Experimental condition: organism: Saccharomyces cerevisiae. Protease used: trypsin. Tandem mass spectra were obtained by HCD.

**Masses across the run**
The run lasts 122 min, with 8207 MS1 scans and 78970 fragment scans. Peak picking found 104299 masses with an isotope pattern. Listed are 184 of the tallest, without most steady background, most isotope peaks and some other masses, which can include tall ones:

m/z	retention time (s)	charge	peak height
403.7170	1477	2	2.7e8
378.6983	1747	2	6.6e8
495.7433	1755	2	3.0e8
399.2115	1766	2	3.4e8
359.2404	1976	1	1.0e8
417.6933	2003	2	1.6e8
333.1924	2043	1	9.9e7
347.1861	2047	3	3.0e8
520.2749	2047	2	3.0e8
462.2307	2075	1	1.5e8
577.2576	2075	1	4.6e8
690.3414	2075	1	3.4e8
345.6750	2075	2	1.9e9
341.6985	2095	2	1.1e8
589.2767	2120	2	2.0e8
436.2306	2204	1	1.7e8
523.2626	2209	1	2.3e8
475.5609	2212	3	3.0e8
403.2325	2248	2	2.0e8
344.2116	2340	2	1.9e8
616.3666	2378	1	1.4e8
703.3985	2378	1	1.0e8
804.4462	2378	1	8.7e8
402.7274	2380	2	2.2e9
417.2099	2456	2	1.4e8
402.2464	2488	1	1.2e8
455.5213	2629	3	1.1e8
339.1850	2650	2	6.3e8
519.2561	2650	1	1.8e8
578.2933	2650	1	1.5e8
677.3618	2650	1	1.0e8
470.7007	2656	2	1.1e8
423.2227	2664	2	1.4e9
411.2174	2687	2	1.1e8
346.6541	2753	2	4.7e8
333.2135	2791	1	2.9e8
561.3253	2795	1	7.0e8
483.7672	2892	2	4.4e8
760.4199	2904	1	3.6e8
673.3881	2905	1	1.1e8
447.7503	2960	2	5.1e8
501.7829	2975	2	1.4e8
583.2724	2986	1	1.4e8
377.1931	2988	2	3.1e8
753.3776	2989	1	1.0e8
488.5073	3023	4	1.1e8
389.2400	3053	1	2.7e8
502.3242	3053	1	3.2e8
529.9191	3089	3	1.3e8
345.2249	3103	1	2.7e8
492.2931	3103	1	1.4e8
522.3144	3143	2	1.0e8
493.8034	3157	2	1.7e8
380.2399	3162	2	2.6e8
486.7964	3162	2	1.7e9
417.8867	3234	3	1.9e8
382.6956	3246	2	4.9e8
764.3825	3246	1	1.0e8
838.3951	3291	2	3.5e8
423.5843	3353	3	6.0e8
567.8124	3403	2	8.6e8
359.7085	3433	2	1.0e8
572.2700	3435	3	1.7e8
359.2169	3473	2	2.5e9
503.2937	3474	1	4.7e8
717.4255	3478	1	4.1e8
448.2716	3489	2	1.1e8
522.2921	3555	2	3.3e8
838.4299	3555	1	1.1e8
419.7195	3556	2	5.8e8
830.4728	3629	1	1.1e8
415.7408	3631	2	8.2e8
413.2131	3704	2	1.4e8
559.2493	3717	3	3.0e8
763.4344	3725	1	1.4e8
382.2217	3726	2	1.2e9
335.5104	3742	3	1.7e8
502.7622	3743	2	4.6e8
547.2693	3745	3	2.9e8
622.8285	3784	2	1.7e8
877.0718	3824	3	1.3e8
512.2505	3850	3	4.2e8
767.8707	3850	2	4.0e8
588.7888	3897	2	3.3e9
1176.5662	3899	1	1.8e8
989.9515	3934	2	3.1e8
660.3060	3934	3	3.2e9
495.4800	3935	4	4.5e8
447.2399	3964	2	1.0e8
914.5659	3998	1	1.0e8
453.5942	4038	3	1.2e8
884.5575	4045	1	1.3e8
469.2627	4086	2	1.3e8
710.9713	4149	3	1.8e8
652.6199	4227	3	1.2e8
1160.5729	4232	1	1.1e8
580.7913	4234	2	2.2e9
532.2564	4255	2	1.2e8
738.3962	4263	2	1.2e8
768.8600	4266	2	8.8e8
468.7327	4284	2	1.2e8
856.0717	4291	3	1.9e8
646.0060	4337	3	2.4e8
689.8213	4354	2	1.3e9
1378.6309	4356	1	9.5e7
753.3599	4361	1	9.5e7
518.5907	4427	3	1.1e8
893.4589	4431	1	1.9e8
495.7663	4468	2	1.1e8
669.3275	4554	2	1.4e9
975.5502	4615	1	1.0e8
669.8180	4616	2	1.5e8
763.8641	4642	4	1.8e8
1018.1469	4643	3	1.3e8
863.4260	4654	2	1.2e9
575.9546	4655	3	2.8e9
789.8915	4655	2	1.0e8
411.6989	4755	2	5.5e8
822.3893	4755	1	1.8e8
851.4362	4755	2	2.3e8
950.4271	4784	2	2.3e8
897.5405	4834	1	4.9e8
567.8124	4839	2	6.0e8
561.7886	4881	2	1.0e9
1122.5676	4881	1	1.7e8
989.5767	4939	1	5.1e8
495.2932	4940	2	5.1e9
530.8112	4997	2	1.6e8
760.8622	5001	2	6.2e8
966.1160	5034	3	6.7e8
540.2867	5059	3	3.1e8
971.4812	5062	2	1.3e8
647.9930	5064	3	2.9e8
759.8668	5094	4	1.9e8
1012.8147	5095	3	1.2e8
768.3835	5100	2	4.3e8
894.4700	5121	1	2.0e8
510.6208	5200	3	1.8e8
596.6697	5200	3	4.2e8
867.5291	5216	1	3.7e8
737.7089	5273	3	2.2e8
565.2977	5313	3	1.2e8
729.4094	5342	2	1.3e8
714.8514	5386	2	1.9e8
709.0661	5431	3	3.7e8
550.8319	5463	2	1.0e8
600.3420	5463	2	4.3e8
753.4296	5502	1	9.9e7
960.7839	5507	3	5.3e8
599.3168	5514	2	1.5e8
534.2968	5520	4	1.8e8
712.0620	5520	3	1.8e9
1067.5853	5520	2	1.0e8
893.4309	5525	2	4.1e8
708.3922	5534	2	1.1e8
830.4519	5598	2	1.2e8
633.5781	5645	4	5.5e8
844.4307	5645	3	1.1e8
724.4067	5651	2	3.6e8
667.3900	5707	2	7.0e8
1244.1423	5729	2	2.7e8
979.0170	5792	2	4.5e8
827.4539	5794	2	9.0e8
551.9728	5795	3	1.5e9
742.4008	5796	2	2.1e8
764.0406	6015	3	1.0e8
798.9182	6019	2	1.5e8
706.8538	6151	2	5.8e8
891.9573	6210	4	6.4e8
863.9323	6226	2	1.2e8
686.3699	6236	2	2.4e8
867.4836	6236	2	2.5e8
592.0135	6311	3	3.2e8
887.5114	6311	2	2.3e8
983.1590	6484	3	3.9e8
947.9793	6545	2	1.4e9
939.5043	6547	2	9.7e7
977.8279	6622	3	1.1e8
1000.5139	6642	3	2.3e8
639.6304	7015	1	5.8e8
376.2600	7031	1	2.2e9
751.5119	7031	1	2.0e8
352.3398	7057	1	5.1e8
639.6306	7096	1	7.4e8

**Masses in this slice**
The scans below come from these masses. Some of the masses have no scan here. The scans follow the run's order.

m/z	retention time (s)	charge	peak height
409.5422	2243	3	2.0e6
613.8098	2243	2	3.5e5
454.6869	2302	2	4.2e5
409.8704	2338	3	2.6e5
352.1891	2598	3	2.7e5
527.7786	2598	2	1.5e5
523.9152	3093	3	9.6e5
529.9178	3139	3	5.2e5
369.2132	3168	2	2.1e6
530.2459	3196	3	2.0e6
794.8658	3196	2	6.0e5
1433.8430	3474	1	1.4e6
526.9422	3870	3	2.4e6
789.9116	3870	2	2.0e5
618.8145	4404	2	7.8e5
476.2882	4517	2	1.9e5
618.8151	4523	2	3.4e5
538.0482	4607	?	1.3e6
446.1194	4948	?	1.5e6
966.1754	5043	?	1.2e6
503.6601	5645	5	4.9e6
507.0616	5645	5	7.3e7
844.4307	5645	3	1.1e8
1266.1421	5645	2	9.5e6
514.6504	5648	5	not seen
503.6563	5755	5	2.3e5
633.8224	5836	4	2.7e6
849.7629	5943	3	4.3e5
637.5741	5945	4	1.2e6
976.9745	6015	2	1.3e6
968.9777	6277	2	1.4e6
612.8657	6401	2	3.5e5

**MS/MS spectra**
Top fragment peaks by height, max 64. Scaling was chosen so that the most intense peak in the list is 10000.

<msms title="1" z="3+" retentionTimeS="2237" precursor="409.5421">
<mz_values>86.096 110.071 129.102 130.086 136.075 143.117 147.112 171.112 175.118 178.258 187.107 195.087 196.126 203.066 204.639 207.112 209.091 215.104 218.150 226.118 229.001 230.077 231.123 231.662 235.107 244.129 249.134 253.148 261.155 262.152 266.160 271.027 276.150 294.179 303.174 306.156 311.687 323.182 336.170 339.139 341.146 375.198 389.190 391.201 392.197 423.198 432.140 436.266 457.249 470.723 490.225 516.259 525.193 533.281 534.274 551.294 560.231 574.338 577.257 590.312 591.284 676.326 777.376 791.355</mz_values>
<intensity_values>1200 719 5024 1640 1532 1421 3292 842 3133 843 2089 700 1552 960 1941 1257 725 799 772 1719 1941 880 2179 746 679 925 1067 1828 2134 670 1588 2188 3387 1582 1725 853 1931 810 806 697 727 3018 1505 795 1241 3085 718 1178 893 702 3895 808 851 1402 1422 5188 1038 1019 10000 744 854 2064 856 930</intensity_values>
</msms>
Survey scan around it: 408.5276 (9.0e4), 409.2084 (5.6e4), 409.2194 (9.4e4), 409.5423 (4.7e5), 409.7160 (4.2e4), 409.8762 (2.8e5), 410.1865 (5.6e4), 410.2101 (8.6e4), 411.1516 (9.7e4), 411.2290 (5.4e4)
Assigned peaks: y5 at 577.257, b5 at 551.294, y1-H2O at 129.102, y4 at 490.225, b5^2 at 276.150, y1 at 147.112, internal-HGID at 423.198, y3 at 375.198, y2 at 261.155, internal-VS at 187.107, y6 at 676.326, y1-NH3 at 130.086, b2 at 266.160, internal-GI-CO at 143.117, b5-H2O at 533.281, immonium L/I at 86.096, b4 at 436.266, b2-NH3 at 249.134, y5-NH3 at 560.231, internal-SD at 203.066, y7 at 791.355, y2-NH3 at 244.129, internal-DN at 230.077, b3-NH3 at 306.156, internal-GI at 171.112, b3 at 323.182, internal-DV at 215.104, immonium H at 110.071, internal-HG at 195.087
ID: KHGIDVSDNNK
How sure: confident
Competing matches: none in contention

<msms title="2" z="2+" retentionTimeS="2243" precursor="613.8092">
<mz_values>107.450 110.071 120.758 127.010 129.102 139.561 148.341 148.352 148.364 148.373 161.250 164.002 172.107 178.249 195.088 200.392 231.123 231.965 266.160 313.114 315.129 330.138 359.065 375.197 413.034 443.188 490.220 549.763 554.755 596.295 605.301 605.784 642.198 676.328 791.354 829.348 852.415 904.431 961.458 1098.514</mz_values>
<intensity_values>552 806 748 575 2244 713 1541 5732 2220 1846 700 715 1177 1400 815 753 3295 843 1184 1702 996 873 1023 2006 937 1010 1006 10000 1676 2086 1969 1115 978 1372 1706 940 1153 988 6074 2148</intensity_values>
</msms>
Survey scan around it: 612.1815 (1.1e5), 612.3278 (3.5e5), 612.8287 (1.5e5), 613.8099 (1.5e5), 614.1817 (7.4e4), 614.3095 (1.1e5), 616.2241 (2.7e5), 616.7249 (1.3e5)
The same neutral mass as scan 1, in a different charge state and at about the same time. Shared peaks include that scan's b2, y3, y4, y6 and y7.
Assigned peaks: y10^2 at 549.763, y9 at 961.458, y1-H2O at 129.102, y10 at 1098.514, y3 at 375.197, p-NH3^2 at 605.301, y7 at 791.354, y6 at 676.328, b2 at 266.160, b8 at 852.415, y4 at 490.220, y8 at 904.431, internal-HG at 195.088, immonium H at 110.071
ID: KHGIDVSDNNK
How sure: confident
Competing matches: none in contention

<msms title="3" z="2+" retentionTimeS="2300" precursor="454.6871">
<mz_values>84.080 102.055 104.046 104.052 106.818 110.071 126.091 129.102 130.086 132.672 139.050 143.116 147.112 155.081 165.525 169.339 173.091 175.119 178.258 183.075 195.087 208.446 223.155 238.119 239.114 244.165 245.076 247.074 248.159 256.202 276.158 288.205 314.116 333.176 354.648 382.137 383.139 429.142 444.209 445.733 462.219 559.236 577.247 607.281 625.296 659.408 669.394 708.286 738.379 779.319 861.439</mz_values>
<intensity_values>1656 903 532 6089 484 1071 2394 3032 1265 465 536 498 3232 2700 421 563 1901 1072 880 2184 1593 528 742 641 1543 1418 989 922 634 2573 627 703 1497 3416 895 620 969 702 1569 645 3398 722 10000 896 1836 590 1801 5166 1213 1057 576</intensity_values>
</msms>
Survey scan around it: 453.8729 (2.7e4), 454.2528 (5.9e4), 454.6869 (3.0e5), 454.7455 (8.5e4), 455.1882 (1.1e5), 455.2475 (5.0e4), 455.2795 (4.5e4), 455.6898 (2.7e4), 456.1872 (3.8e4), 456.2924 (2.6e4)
Assigned peaks: y5 at 577.247, immonium M at 104.052, y6 at 708.286, y3 at 333.176, y4 at 462.219, y1 at 147.112, y1-H2O at 129.102, b2-H2O at 183.075, a2 at 173.091, immonium K-NH3 at 84.080, y4-H2O at 444.209, b3-H2O at 314.116, y1-NH3 at 130.086, y7 at 779.319, internal-DE at 245.076, internal-MD at 247.074, a1 at 102.055, y6^2 at 354.648, y5-H2O at 559.236, b4-H2O at 429.142, y2 at 276.158
ID: EAMDEGEK
How sure: confident
Competing matches: none in contention

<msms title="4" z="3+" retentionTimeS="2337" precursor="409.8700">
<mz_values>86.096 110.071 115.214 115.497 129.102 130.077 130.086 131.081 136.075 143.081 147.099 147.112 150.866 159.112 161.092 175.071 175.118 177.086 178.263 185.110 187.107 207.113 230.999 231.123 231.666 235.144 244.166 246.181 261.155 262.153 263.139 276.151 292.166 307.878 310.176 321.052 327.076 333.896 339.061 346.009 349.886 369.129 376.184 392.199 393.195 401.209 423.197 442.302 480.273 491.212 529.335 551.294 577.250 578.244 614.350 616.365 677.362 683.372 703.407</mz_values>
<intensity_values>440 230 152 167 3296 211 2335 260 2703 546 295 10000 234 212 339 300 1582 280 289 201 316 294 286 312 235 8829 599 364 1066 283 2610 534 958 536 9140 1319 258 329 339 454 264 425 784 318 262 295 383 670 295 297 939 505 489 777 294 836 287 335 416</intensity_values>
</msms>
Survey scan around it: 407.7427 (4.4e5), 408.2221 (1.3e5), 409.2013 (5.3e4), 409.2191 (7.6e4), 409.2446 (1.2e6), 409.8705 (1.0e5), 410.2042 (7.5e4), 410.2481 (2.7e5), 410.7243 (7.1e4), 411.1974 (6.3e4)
Relative to scan 1, the neutral mass is about 0.98 Da heavier. The peaks in common include that scan's b5, b5^2, y1 and y2. Moved by the same mass: that scan's y3 to 376.184, y4 to 491.212, y5 to 578.244.
Assigned peaks: y1 at 147.112, y1-H2O at 129.102, y1-NH3 at 130.086, y2 at 261.155, y3 at 376.184, y5 at 578.244, b5^2 at 276.151, b5 at 551.294, immonium L/I at 86.096, internal-HGID at 423.197, y4 at 491.212, y2^2 at 131.081, immonium H at 110.071
ID: KHGIDVSDN(+0.98)NK
How sure: leaning
Competing matches: KHGIDVSDNN(+0.98)K [doubtful]

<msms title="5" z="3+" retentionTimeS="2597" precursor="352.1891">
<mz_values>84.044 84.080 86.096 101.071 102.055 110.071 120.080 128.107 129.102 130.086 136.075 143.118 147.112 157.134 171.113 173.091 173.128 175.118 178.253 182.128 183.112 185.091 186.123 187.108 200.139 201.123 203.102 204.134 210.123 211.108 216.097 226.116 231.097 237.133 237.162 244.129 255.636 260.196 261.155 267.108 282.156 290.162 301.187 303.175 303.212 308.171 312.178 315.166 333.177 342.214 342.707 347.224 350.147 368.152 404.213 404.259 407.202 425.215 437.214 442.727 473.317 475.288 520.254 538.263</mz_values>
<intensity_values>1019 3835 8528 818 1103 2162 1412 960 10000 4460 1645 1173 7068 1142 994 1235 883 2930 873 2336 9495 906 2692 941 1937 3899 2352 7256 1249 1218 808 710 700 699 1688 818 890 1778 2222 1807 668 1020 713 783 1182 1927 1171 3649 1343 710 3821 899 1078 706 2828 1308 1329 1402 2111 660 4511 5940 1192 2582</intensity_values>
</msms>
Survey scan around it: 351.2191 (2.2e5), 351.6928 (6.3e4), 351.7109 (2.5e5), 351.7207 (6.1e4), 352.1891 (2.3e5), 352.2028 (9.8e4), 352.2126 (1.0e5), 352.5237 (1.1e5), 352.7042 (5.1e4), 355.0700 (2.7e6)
Assigned peaks: y1-H2O at 129.102, immonium L/I at 86.096, y2 at 204.134, y1 at 147.112, y1-NH3 at 130.086, immonium K-NH3 at 84.080, y3-H2O at 315.166, y4 at 404.213, y2-H2O at 186.123, b5 at 538.263, immonium H at 110.071, b4 at 437.214, b3 at 308.171, y3 at 333.177, b5-H2O at 520.254, a2 at 143.118, immonium E at 102.055, b3-H2O at 290.162, immonium E-H2O at 84.044, b2 at 171.113, y2-NH3 at 187.108, y8^2 at 442.727
ID: AVHETIAEGK
How sure: confident
Competing matches: none in contention

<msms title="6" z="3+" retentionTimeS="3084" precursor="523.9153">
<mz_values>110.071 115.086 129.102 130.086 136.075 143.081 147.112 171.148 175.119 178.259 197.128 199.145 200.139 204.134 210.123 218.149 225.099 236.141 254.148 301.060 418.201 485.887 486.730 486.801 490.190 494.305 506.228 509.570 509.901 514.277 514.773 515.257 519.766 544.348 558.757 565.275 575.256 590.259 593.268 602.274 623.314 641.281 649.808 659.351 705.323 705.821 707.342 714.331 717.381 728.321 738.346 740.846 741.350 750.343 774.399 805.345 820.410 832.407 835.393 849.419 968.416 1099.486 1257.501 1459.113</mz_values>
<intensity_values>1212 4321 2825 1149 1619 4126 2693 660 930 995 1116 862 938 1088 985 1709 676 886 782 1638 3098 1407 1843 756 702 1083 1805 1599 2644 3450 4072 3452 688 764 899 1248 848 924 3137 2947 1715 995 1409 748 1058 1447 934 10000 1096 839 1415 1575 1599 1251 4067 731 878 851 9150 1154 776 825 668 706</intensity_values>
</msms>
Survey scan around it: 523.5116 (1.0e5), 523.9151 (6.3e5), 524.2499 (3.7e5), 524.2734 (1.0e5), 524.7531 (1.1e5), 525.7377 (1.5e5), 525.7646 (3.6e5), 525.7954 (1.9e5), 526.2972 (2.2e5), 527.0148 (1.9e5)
Assigned peaks: y13^2 at 714.331, y7 at 835.393, a2 at 115.086, b2 at 143.081, y11^2 at 593.268, y7^2 at 418.201, y1-H2O at 129.102, y1 at 147.112, y8^2 at 486.730, y5 at 623.314, y2 at 218.149, immonium Y at 136.075, y14-H2O^2 iso1 at 741.350, y14-H2O^2 at 740.846, y13-NH3^2 at 705.821, y6 at 738.346, y12^2 at 649.808, immonium H at 110.071, y1-NH3 at 130.086, y13-H2O^2 at 705.323, y2-H2O at 200.139, y10^2 at 558.757, y10-NH3 at 1099.486, internal-PDYN at 490.190, internal-SH at 225.099
ID: AAELS(-18.01)GSHPDYNQAK
How sure: leaning
Competing matches: none in contention

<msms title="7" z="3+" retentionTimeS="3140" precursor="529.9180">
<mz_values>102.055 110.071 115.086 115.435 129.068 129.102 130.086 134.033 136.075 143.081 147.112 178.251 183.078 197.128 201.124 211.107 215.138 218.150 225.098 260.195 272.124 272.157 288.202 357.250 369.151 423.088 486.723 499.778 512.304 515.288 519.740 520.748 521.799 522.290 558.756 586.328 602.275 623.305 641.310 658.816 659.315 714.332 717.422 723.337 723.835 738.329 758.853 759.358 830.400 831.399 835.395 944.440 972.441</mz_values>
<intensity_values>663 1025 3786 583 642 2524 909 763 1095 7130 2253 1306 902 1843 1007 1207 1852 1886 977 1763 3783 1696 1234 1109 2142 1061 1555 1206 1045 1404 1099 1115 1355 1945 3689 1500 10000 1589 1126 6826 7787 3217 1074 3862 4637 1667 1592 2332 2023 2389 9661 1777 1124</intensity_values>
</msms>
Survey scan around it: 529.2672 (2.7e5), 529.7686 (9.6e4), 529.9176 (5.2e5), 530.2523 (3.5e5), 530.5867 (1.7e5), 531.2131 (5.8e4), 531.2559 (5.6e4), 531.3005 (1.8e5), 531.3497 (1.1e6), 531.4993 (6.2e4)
Assigned peaks: y11^2 at 602.275, y7 at 835.395, y12^2 iso1 at 659.315, b2 at 143.081, y12^2 at 658.816, y13^2 iso1 at 723.835, y13^2 at 723.337, a2 at 115.086, b3 at 272.124, y10^2 at 558.756, y13-H2O^2 at 714.332, y1-H2O at 129.102, y14^2 iso1 at 759.358, y1 at 147.112, internal-SGSH at 369.151, y2 at 218.150, y6 at 738.329, y14^2 at 758.853, y5 at 623.305, y8^2 at 486.723, y8 at 972.441, immonium Y at 136.075, immonium H at 110.071, y2-NH3 at 201.124, internal-SH at 225.098, y1-NH3 at 130.086, immonium E at 102.055
ID: AAELSGSHPDYNQAK
How sure: confident
Competing matches: none in contention

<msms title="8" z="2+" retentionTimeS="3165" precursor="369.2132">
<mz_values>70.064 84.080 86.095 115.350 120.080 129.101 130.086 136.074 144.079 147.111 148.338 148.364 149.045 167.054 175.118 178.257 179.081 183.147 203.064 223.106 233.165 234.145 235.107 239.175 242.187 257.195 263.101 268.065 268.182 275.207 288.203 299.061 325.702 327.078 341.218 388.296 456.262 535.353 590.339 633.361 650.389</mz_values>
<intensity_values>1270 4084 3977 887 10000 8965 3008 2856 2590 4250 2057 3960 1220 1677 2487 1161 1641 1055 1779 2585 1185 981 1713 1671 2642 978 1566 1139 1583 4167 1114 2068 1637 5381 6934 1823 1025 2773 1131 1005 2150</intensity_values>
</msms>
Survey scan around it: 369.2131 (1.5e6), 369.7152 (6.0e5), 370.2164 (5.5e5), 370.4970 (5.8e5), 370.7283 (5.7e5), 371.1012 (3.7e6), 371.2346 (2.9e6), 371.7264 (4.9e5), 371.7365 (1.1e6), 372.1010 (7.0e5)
Assigned peaks: none
ID: none found

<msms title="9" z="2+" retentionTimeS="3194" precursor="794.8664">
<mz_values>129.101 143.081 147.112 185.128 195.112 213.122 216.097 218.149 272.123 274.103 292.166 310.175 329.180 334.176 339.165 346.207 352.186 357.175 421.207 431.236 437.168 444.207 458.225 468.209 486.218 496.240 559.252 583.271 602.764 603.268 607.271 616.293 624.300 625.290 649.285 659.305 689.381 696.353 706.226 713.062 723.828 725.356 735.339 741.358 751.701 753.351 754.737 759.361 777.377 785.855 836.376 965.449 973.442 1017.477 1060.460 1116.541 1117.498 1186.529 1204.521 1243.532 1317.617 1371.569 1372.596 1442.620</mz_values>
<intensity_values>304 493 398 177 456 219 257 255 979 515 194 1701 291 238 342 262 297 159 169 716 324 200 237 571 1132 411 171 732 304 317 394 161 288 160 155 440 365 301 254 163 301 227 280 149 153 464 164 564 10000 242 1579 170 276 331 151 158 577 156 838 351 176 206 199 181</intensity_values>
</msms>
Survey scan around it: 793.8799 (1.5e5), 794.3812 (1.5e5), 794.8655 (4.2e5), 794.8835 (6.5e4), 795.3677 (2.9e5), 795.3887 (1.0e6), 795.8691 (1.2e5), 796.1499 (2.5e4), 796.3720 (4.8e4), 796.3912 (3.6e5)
Compared with scan 7, this peptide measures about 0.99 Da heavier. Recurring here: scan 7's b2, b3, y1 and y2. Moved by the same mass, divided by the ion's charge: that scan's y5 to 624.300, y7 to 836.376, y8 to 973.442, y10^2 to 559.252, y11^2 to 602.764.
Assigned peaks: y7 at 836.376, b3 at 272.123, y11 at 1204.521, y10 at 1117.498, y14^2 at 759.361, b2 at 143.081, b8 at 753.351, y12^2 at 659.305, y1 at 147.112, y5-NH3 at 607.271, b12 at 1243.532, y11^2 iso1 at 603.268, y11^2 at 602.764, y1-H2O at 129.101, y13^2 at 723.828, y3-NH3 at 329.180, y5 at 624.300, b8-H2O at 735.339, y8 at 973.442, y3 at 346.207, y2 at 218.149, p-H2O^2 at 785.855, a8 at 725.356, b13 at 1371.569, y4-NH3 at 444.207, b14 at 1442.620, y12 at 1317.617, y10^2 at 559.252, b10 at 965.449, b7 at 616.293, y11-H2O at 1186.529, y9 at 1060.460
ID: AAELSGSHPDYN(+0.98)QAK
How sure: confident
Competing matches: none in contention

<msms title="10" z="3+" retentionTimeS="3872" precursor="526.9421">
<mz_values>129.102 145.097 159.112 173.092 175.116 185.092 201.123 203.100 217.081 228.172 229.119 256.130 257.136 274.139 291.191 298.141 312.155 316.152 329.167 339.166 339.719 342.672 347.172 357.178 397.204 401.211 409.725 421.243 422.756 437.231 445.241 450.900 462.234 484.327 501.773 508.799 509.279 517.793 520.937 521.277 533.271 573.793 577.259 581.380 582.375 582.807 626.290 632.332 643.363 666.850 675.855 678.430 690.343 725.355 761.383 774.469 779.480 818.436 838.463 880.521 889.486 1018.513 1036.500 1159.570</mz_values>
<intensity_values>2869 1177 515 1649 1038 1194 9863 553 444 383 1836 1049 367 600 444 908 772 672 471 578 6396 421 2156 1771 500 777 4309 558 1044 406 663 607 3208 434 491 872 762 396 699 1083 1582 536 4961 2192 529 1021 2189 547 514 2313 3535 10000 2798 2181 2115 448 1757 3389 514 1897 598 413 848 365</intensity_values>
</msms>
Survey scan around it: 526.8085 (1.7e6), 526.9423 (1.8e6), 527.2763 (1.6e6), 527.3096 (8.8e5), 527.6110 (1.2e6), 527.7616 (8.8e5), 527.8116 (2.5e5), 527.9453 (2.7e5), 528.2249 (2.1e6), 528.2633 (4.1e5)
Assigned peaks: a2 at 201.123, y5 at 577.259, y7^2 at 409.725, y11^2 at 675.855, y7 at 818.436, y4 at 462.234, y6 at 690.343, y11-H2O^2 at 666.850, internal-KW(+31.99) at 347.172, b6 at 761.383, b2 at 229.119, internal-SVKW(+31.99) at 533.271, p-NH3^3 at 521.277, y1 at 175.116, y9^2 at 582.807, b3-H2O at 298.141, y8 at 1036.500, y7-NH3^2 at 401.211, p-H2O^3 at 520.937, b3 at 316.152, b7^2 at 445.241, b7 at 889.486, y10^2 at 632.332, y9-H2O^2 at 573.793, b4-H2O at 397.204, y8-H2O at 1018.513, internal-VK at 228.172
ID: DISVKW(+31.99)KIDGTER
How sure: fairly confident
Competing matches: none in contention

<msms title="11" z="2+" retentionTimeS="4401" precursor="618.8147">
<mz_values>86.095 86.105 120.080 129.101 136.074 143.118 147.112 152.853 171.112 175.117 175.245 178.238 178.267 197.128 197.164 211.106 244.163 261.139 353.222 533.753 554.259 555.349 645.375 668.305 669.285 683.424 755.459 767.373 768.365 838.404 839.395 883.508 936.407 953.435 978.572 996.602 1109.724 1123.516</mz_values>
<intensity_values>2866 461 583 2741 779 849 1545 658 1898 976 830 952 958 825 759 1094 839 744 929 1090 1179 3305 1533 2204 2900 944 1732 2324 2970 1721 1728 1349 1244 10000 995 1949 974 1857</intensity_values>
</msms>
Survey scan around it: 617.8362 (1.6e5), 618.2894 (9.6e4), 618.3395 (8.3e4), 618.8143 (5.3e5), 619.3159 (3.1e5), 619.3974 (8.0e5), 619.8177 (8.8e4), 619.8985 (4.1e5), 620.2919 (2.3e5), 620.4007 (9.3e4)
Assigned peaks: y8 at 953.435, y6 at 768.365, y5 at 669.285, immonium L/I at 86.095, b2 at 171.112, y10 at 1123.516, y7 at 839.395, y8-NH3 at 936.407, y4 at 554.259, y9^2 at 533.753, y1 at 175.117, a2 at 143.118, immonium Y at 136.074
ID: LGINAVN(+0.98)ESYR
How sure: tentative
Competing matches: LGIN(+0.98)AVNESYR [tentative]

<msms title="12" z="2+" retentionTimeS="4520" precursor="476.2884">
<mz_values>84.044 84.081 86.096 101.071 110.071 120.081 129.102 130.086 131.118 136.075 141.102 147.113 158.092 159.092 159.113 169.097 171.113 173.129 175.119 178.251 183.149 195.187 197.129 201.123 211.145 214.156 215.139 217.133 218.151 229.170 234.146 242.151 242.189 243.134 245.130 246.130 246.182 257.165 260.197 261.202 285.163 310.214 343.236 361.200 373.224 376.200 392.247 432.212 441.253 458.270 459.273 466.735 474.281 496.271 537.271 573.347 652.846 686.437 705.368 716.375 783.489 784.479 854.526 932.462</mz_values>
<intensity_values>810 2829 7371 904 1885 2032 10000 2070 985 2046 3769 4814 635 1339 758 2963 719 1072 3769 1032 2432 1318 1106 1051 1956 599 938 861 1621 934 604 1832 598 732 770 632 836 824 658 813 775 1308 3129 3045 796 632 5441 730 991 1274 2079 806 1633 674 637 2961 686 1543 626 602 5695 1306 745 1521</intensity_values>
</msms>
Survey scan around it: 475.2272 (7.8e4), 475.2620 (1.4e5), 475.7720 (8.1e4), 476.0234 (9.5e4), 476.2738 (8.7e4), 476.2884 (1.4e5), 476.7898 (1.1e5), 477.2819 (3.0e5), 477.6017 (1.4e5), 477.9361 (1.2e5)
Assigned peaks: y1-H2O at 129.102, immonium L/I at 86.096, y7 at 783.489, y7^2 at 392.247, y1 at 147.113, a2 at 141.102, y3 at 343.236, b2 at 169.097, y5 at 573.347, immonium K-NH3 at 84.081, y1-NH3 at 130.086, y4 at 474.281, y6 at 686.437, internal-PIV at 310.214, internal-PIVM at 441.253, y2 at 246.182, y8 at 854.526
ID: PAPIVMPVK
How sure: confident
Competing matches: none in contention

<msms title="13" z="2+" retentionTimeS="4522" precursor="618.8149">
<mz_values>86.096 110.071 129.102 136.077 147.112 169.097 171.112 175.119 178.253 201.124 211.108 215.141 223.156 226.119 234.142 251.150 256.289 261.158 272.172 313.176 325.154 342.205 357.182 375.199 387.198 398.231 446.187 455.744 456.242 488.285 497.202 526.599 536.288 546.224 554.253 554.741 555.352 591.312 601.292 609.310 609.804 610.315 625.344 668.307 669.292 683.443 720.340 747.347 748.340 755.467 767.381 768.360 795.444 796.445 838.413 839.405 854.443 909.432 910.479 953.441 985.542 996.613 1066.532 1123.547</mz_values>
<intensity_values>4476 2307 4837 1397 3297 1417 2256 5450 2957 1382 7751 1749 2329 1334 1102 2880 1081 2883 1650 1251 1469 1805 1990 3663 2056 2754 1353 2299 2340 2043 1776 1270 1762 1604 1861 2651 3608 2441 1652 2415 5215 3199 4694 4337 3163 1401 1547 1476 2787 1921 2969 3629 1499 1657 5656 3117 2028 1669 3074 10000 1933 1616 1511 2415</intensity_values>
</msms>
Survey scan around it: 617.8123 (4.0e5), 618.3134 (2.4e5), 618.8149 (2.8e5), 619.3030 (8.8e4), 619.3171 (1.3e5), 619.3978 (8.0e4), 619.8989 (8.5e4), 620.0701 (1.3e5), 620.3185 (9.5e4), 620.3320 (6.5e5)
Assigned peaks: y8 at 953.441, y7 at 838.413, y1 at 175.119, p-H2O^2 at 609.804, immonium L/I at 86.096, y5 at 668.307, p-NH3^2 at 610.315, y6 at 767.381, y10 at 1123.547, b2 at 171.112, internal-GIN(+0.98)A at 357.182, y4 at 554.253, y9 at 1066.532, immonium Y at 136.077
ID: LGIN(+0.98)AVNESYR
How sure: fairly confident
Competing matches: LGINAVN(+0.98)ESYR [doubtful]

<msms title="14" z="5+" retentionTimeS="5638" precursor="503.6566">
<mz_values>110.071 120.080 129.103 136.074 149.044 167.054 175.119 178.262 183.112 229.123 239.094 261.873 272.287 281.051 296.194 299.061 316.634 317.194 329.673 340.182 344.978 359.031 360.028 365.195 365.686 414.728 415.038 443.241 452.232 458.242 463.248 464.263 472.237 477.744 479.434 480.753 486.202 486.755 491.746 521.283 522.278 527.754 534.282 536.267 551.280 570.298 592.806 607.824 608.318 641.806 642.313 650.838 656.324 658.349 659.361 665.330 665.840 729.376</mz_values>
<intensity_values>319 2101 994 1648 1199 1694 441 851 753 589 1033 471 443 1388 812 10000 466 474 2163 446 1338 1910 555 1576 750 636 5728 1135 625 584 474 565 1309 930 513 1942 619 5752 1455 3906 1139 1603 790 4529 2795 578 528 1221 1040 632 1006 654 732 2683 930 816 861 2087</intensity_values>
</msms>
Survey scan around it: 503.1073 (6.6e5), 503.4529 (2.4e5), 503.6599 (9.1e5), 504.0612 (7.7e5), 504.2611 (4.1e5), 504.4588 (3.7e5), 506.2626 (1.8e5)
Assigned peaks: none
ID: unassigned

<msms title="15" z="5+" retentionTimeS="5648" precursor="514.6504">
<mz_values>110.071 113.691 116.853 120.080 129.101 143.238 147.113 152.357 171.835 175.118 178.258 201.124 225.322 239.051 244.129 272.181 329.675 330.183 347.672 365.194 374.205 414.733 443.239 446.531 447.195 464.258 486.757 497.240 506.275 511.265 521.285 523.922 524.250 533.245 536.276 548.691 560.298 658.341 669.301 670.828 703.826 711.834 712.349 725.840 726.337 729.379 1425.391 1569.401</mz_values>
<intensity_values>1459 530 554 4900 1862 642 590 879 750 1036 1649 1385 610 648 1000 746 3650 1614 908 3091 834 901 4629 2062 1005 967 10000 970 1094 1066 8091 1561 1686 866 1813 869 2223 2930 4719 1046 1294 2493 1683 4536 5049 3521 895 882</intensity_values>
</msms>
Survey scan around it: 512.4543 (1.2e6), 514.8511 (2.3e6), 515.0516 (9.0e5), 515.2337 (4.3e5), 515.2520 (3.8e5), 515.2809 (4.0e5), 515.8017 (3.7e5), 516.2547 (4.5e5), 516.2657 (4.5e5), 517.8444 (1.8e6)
Assigned peaks: y10^2 at 486.757, y5 at 521.285, b12^2 iso1 at 726.337, immonium F at 120.080, b11^2 at 669.301, y9^2 at 443.239, b12^2 at 725.840, y6^2 at 329.675, y7 at 729.379, y7^2 at 365.194, y6 at 658.341, y11^2 at 560.298, b11^3 at 446.531, y7-NH3 at 712.349, immonium H at 110.071, y1 at 175.118, internal-SGV at 244.129, y4 at 464.258, y8^2 at 414.733, b13^3 at 533.245
ID: LKDNHATYQLDLFSGVAHGFAAR, carrying a calcium ion in place of two protons (+37.947 Da) at an undetermined site
How sure: tentative
Competing matches: none in contention

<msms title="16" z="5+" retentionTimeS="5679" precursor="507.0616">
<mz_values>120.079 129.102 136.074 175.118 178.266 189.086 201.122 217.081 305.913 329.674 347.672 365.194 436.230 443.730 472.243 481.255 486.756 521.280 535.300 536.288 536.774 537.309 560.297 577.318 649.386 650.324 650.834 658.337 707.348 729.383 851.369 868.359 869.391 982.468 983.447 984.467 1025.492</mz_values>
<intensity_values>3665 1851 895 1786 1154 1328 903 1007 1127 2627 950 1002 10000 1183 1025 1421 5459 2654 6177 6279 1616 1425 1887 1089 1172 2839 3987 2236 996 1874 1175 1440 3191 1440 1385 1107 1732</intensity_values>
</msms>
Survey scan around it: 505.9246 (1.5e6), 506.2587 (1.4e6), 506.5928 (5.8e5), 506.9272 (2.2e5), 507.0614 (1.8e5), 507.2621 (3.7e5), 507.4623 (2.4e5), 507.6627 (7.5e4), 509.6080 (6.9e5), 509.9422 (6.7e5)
Assigned peaks: y10^2 at 486.756, immonium F at 120.079, b11^2 at 650.324, y5 at 521.280, y6^2 at 329.674, y6 at 658.337, y11^2 at 560.297, y7 at 729.383, y1 at 175.118, b19-H2O^2 at 1025.492, b8^2 at 472.243, y7^2 at 365.194, immonium Y at 136.074
ID: LKDNHATYQLDLFSGVAHGFAAR
How sure: fairly confident
Competing matches: none in contention

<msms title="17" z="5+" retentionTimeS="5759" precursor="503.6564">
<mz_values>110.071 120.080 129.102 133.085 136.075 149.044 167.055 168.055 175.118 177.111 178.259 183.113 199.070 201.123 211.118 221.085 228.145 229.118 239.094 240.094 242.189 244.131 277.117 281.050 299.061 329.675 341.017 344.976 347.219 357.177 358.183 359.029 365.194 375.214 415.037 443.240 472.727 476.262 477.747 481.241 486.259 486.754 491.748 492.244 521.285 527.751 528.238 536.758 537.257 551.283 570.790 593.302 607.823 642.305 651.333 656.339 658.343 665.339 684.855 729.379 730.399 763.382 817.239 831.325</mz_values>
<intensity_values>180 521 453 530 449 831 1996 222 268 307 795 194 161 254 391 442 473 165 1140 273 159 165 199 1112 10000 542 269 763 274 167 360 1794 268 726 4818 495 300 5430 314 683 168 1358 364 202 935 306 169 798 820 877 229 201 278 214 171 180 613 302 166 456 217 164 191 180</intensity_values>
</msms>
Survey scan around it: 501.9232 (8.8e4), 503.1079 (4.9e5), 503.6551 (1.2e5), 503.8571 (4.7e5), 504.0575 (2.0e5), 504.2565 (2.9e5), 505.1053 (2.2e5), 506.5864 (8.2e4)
Assigned peaks: y10^2 at 486.754, y5 at 521.285, y11-H2O^2 at 551.283, y6 at 658.343, y6^2 at 329.675, immonium F at 120.080, y9^2 at 443.240, y2-H2O at 228.145, y7 at 729.379, immonium Y at 136.075, y10-H2O^2 at 477.747, b9^2 at 527.751, b18^3 at 665.339, y12-H2O^2 at 607.823, y1 at 175.118, y7^2 at 365.194, immonium H at 110.071, b7 at 763.382, b2 at 242.189
ID: LKDN(-17.03)HATYQLDLFSGVAHGFAAR
How sure: doubtful
Competing matches: none in contention

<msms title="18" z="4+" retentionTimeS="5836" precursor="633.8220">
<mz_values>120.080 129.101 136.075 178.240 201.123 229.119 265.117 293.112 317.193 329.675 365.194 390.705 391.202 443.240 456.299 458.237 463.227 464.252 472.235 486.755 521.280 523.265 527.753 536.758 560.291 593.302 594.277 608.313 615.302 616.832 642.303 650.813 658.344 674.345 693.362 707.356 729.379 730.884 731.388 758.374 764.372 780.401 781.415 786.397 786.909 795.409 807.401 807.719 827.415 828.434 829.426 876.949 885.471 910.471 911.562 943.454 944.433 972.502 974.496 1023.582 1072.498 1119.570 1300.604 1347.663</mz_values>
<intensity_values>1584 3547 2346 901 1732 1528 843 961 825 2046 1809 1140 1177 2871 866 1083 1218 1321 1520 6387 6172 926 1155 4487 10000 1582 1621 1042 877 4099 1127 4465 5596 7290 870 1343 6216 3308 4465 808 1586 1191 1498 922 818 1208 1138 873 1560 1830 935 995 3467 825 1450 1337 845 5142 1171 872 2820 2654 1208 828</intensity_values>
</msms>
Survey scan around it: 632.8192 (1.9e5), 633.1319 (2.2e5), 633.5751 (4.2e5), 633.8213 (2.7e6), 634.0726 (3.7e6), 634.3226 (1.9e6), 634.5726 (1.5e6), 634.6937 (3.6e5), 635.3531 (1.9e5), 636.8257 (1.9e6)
Relative to scan 16, this peptide measures about 0.99 Da heavier. Shared peaks include that scan's b8^2, y5, y6, y6^2, y7, y7^2, y10^2 and y11^2. Moved by the same mass, divided by the ion's charge: that scan's b11^2 to 650.813.
Assigned peaks: y11^2 at 560.291, y13^2 at 674.345, y10^2 at 486.755, y7 at 729.379, y5 at 521.280, y6 at 658.344, y10 at 972.502, b9^2 at 536.758, b11^2 at 650.813, y14^2 iso1 at 731.388, y12^2 at 616.832, y9 at 885.471, y14^2 at 730.884, y9^2 at 443.240, b9 at 1072.498, y11 at 1119.570, immonium Y at 136.075, y6^2 at 329.675, y7^2 at 365.194, internal-LD-CO at 201.123, y21^3 at 764.372, immonium F at 120.080, b10^2 at 593.302, internal-LD at 229.119, b8^2 at 472.235, b12^2 at 707.356, b8 at 943.454, b8-H2O^2 at 463.227, y15^2 at 795.409, b7 at 780.401, b9-H2O^2 at 527.753, b7^2 at 390.705, b11-NH3^2 at 642.303, b5 at 608.313, y16^2 at 876.949, internal-YQ(+0.98) at 293.112, y15-H2O^2 at 786.397, internal-TY at 265.117, y3 at 317.193
ID: LKDNHATYQ(+0.98)LDLFSGVAHGFAAR
How sure: confident
Competing matches: none in contention

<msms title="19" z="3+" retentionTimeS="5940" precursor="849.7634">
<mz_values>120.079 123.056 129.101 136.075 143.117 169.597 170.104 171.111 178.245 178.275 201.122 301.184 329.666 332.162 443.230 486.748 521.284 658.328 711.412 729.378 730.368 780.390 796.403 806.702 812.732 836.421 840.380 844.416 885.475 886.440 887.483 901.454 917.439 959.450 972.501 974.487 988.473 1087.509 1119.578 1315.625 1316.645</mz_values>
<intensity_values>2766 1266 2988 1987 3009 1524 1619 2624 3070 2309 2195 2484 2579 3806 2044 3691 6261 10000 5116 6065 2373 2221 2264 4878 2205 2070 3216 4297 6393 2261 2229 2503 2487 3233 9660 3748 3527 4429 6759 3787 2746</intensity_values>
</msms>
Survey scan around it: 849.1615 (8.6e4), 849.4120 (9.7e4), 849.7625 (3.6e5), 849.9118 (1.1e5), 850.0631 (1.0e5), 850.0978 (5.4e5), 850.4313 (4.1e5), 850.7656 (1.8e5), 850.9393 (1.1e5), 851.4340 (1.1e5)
Assigned peaks: b11^2 at 658.328, y10 at 972.501, y11 at 1119.578, y9 at 885.475, y5 at 521.284, y7 at 729.378, b9 at 1087.509, b11 at 1315.625, y10^2 at 486.748, b8 at 959.450, internal-VA-CO at 143.117, immonium F at 120.079, internal-VA at 171.111, b16-NH3^2 at 901.454, b7 at 796.403, y9^2 at 443.230, immonium Y at 136.075, b3-H2O^2 at 170.104
ID: LKDNH(+15.99)ATYQLDLFSGVAHGFAAR
How sure: doubtful
Competing matches: none in contention

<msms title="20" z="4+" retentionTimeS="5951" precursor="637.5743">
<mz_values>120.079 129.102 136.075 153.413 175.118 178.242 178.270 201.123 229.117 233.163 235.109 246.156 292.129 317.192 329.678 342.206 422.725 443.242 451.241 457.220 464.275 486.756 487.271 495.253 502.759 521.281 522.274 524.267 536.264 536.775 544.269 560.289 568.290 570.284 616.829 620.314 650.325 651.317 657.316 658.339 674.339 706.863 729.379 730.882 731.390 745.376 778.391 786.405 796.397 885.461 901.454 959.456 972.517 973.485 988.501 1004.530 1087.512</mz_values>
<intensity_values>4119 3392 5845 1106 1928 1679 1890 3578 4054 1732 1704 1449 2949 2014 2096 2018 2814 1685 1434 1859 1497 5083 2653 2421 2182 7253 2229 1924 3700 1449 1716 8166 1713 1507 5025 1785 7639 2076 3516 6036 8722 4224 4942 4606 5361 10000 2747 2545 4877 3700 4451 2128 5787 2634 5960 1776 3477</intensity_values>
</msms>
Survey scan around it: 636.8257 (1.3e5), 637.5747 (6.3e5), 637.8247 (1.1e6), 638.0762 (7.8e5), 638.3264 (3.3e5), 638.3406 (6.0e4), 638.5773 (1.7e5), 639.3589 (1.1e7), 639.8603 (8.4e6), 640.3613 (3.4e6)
Compared with scan 16, the neutral mass is about 16.00 Da heavier. Shared peaks include that scan's y1, y5, y6, y6^2, y7, y10^2 and y11^2.
Assigned peaks: y13^2 at 674.339, y11^2 at 560.289, y5 at 521.281, y6 at 658.339, immonium Y at 136.075, y10 at 972.517, y14^2 iso1 at 731.390, y10^2 at 486.756, y12^2 at 616.829, y7 at 729.379, b7 at 796.397, y14^2 at 730.882, b16-NH3^2 at 901.454, immonium F at 120.079, internal-LD at 229.117, y9 at 885.461, internal-LD-CO at 201.123, b9 at 1087.512, internal-YQ at 292.129, b7-H2O at 778.391, y15-NH3^2 at 786.405, b8 at 959.456, y6^2 at 329.678, y3 at 317.192, y1 at 175.118, b9^2 at 544.269, internal-FS at 235.109, y9^2 at 443.242, y2 at 246.156
ID: LKDNH(+15.99)ATYQLDLFSGVAHGFAAR
How sure: tentative
Competing matches: none in contention

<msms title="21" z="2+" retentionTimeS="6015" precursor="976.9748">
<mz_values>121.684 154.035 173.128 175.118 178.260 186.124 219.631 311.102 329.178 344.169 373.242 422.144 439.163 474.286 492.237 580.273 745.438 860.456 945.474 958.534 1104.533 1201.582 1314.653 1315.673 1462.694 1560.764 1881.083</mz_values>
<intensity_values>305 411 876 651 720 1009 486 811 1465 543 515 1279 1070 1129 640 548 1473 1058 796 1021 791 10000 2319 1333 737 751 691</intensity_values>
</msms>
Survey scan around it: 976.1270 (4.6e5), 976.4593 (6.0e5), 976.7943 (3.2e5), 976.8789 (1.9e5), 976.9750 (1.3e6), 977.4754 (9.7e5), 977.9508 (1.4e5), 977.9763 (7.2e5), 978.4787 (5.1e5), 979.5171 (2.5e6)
Assigned peaks: y10 at 1201.582, y11 at 1314.653, y6 at 745.438, b3 at 329.178, y3 at 474.286, internal-QYM(+15.99) at 439.163, y7 at 860.456, a2 at 173.128, internal-YM(+15.99) at 311.102, y9 at 1104.533, y13-CH4SO at 1560.764, y1 at 175.118, b4 at 492.237, y2-NH3 at 344.169
ID: SIQYM(+15.99)LPEDDSAIIWR
How sure: confident
Competing matches: none in contention

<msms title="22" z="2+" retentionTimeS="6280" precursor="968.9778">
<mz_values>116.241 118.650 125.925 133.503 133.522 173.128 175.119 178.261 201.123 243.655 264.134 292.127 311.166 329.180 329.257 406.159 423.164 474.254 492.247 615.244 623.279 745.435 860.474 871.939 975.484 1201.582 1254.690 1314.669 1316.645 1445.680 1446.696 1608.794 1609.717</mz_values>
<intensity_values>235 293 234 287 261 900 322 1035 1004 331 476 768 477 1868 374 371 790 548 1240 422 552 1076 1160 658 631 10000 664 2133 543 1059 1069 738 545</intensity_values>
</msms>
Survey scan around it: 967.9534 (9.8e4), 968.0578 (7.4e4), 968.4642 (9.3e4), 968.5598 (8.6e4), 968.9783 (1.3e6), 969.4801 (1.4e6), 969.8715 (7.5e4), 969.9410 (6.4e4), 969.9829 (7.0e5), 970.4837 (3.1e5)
Against scan 21, this peptide measures about 15.99 Da lighter. The peaks in common include that scan's b3, b4, y1, y6, y7, y10 and y11.
Assigned peaks: y10 at 1201.582, y11 at 1314.669, b3 at 329.180, b4 at 492.247, y7 at 860.474, y6 at 745.435, b13-H2O iso1 at 1446.696, b13-H2O at 1445.680, b2 at 201.123, a2 at 173.128, internal-QY at 292.127, y13 at 1608.794, y8 at 975.484, b5 at 623.279, b3-H2O at 311.166, internal-QY-CO at 264.134, y1 at 175.119
ID: SIQYMLPEDDSAIIWR
How sure: confident
Competing matches: none in contention

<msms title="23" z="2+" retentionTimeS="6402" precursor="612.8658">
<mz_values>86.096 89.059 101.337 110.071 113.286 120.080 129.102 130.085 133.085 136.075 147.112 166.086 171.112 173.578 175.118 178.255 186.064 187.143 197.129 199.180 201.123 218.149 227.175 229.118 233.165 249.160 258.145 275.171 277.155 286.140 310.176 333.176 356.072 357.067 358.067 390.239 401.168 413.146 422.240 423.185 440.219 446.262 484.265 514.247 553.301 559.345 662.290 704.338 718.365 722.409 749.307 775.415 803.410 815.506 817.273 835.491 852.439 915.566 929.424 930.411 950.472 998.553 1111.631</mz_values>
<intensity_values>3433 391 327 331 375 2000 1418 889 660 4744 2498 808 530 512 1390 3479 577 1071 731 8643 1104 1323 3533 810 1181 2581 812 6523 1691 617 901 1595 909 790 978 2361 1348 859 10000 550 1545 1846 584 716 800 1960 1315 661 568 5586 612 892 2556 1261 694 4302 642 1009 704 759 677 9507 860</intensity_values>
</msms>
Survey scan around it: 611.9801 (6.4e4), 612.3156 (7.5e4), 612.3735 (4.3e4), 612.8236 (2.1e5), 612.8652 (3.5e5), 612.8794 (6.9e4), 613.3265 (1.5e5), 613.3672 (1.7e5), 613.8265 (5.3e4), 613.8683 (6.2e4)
Assigned peaks: y8 at 998.553, a2 at 199.180, y6 at 722.409, immonium Y at 136.075, y7 at 835.491, b2 at 227.175, immonium L/I at 86.096, internal-LY-CO at 249.160, y1 at 147.112, b3 at 390.239, y5 at 559.345, y4 at 446.262, internal-LY at 277.155, y3 at 333.176, internal-YLY at 440.219, y1-H2O at 129.102, y1-NH3 at 130.085, y9 at 1111.631, y2-H2O at 258.145, internal-LYLY at 553.301, internal-LG at 171.112
ID: LLYLYILGEK
How sure: confident
Competing matches: none in contention

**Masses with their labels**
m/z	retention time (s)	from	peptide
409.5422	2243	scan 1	KHGIDVSDNNK
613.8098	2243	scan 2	KHGIDVSDNNK
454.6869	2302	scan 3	EAMDEGEK
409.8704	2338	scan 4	KHGIDVSDN(+0.98)NK (site uncertain)
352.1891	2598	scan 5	AVHETIAEGK
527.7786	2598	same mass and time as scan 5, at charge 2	AVHETIAEGK
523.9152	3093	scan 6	AAELS(-18.01)GSHPDYNQAK (uncertain)
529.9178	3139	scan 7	AAELSGSHPDYNQAK
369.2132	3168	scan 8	unknown
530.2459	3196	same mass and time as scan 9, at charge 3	AAELSGSHPDYN(+0.98)QAK
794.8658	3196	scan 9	AAELSGSHPDYN(+0.98)QAK
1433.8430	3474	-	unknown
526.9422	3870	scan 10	DISVKW(+31.99)KIDGTER
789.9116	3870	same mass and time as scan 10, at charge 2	DISVKW(+31.99)KIDGTER
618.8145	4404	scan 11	LGINAVN(+0.98)ESYR (site uncertain)
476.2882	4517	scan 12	PAPIVMPVK
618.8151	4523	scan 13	LGIN(+0.98)AVNESYR (site uncertain)
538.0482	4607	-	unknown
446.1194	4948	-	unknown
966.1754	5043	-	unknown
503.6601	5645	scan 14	unknown
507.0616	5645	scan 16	LKDNHATYQLDLFSGVAHGFAAR
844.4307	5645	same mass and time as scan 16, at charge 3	LKDNHATYQLDLFSGVAHGFAAR
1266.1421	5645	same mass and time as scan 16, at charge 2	LKDNHATYQLDLFSGVAHGFAAR
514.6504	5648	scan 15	LKDNHATYQLDLFSGVAHGFAAR + a calcium ion in place of two protons (+37.947 Da) (site open) (only a guess)
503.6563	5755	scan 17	LKDN(-17.03)HATYQLDLFSGVAHGFAAR (only a guess)
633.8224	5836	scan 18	LKDNHATYQ(+0.98)LDLFSGVAHGFAAR
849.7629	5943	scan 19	LKDNH(+15.99)ATYQLDLFSGVAHGFAAR (only a guess)
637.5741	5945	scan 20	LKDNH(+15.99)ATYQLDLFSGVAHGFAAR (uncertain)
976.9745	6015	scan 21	SIQYM(+15.99)LPEDDSAIIWR
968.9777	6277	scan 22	SIQYMLPEDDSAIIWR
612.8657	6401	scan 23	LLYLYILGEK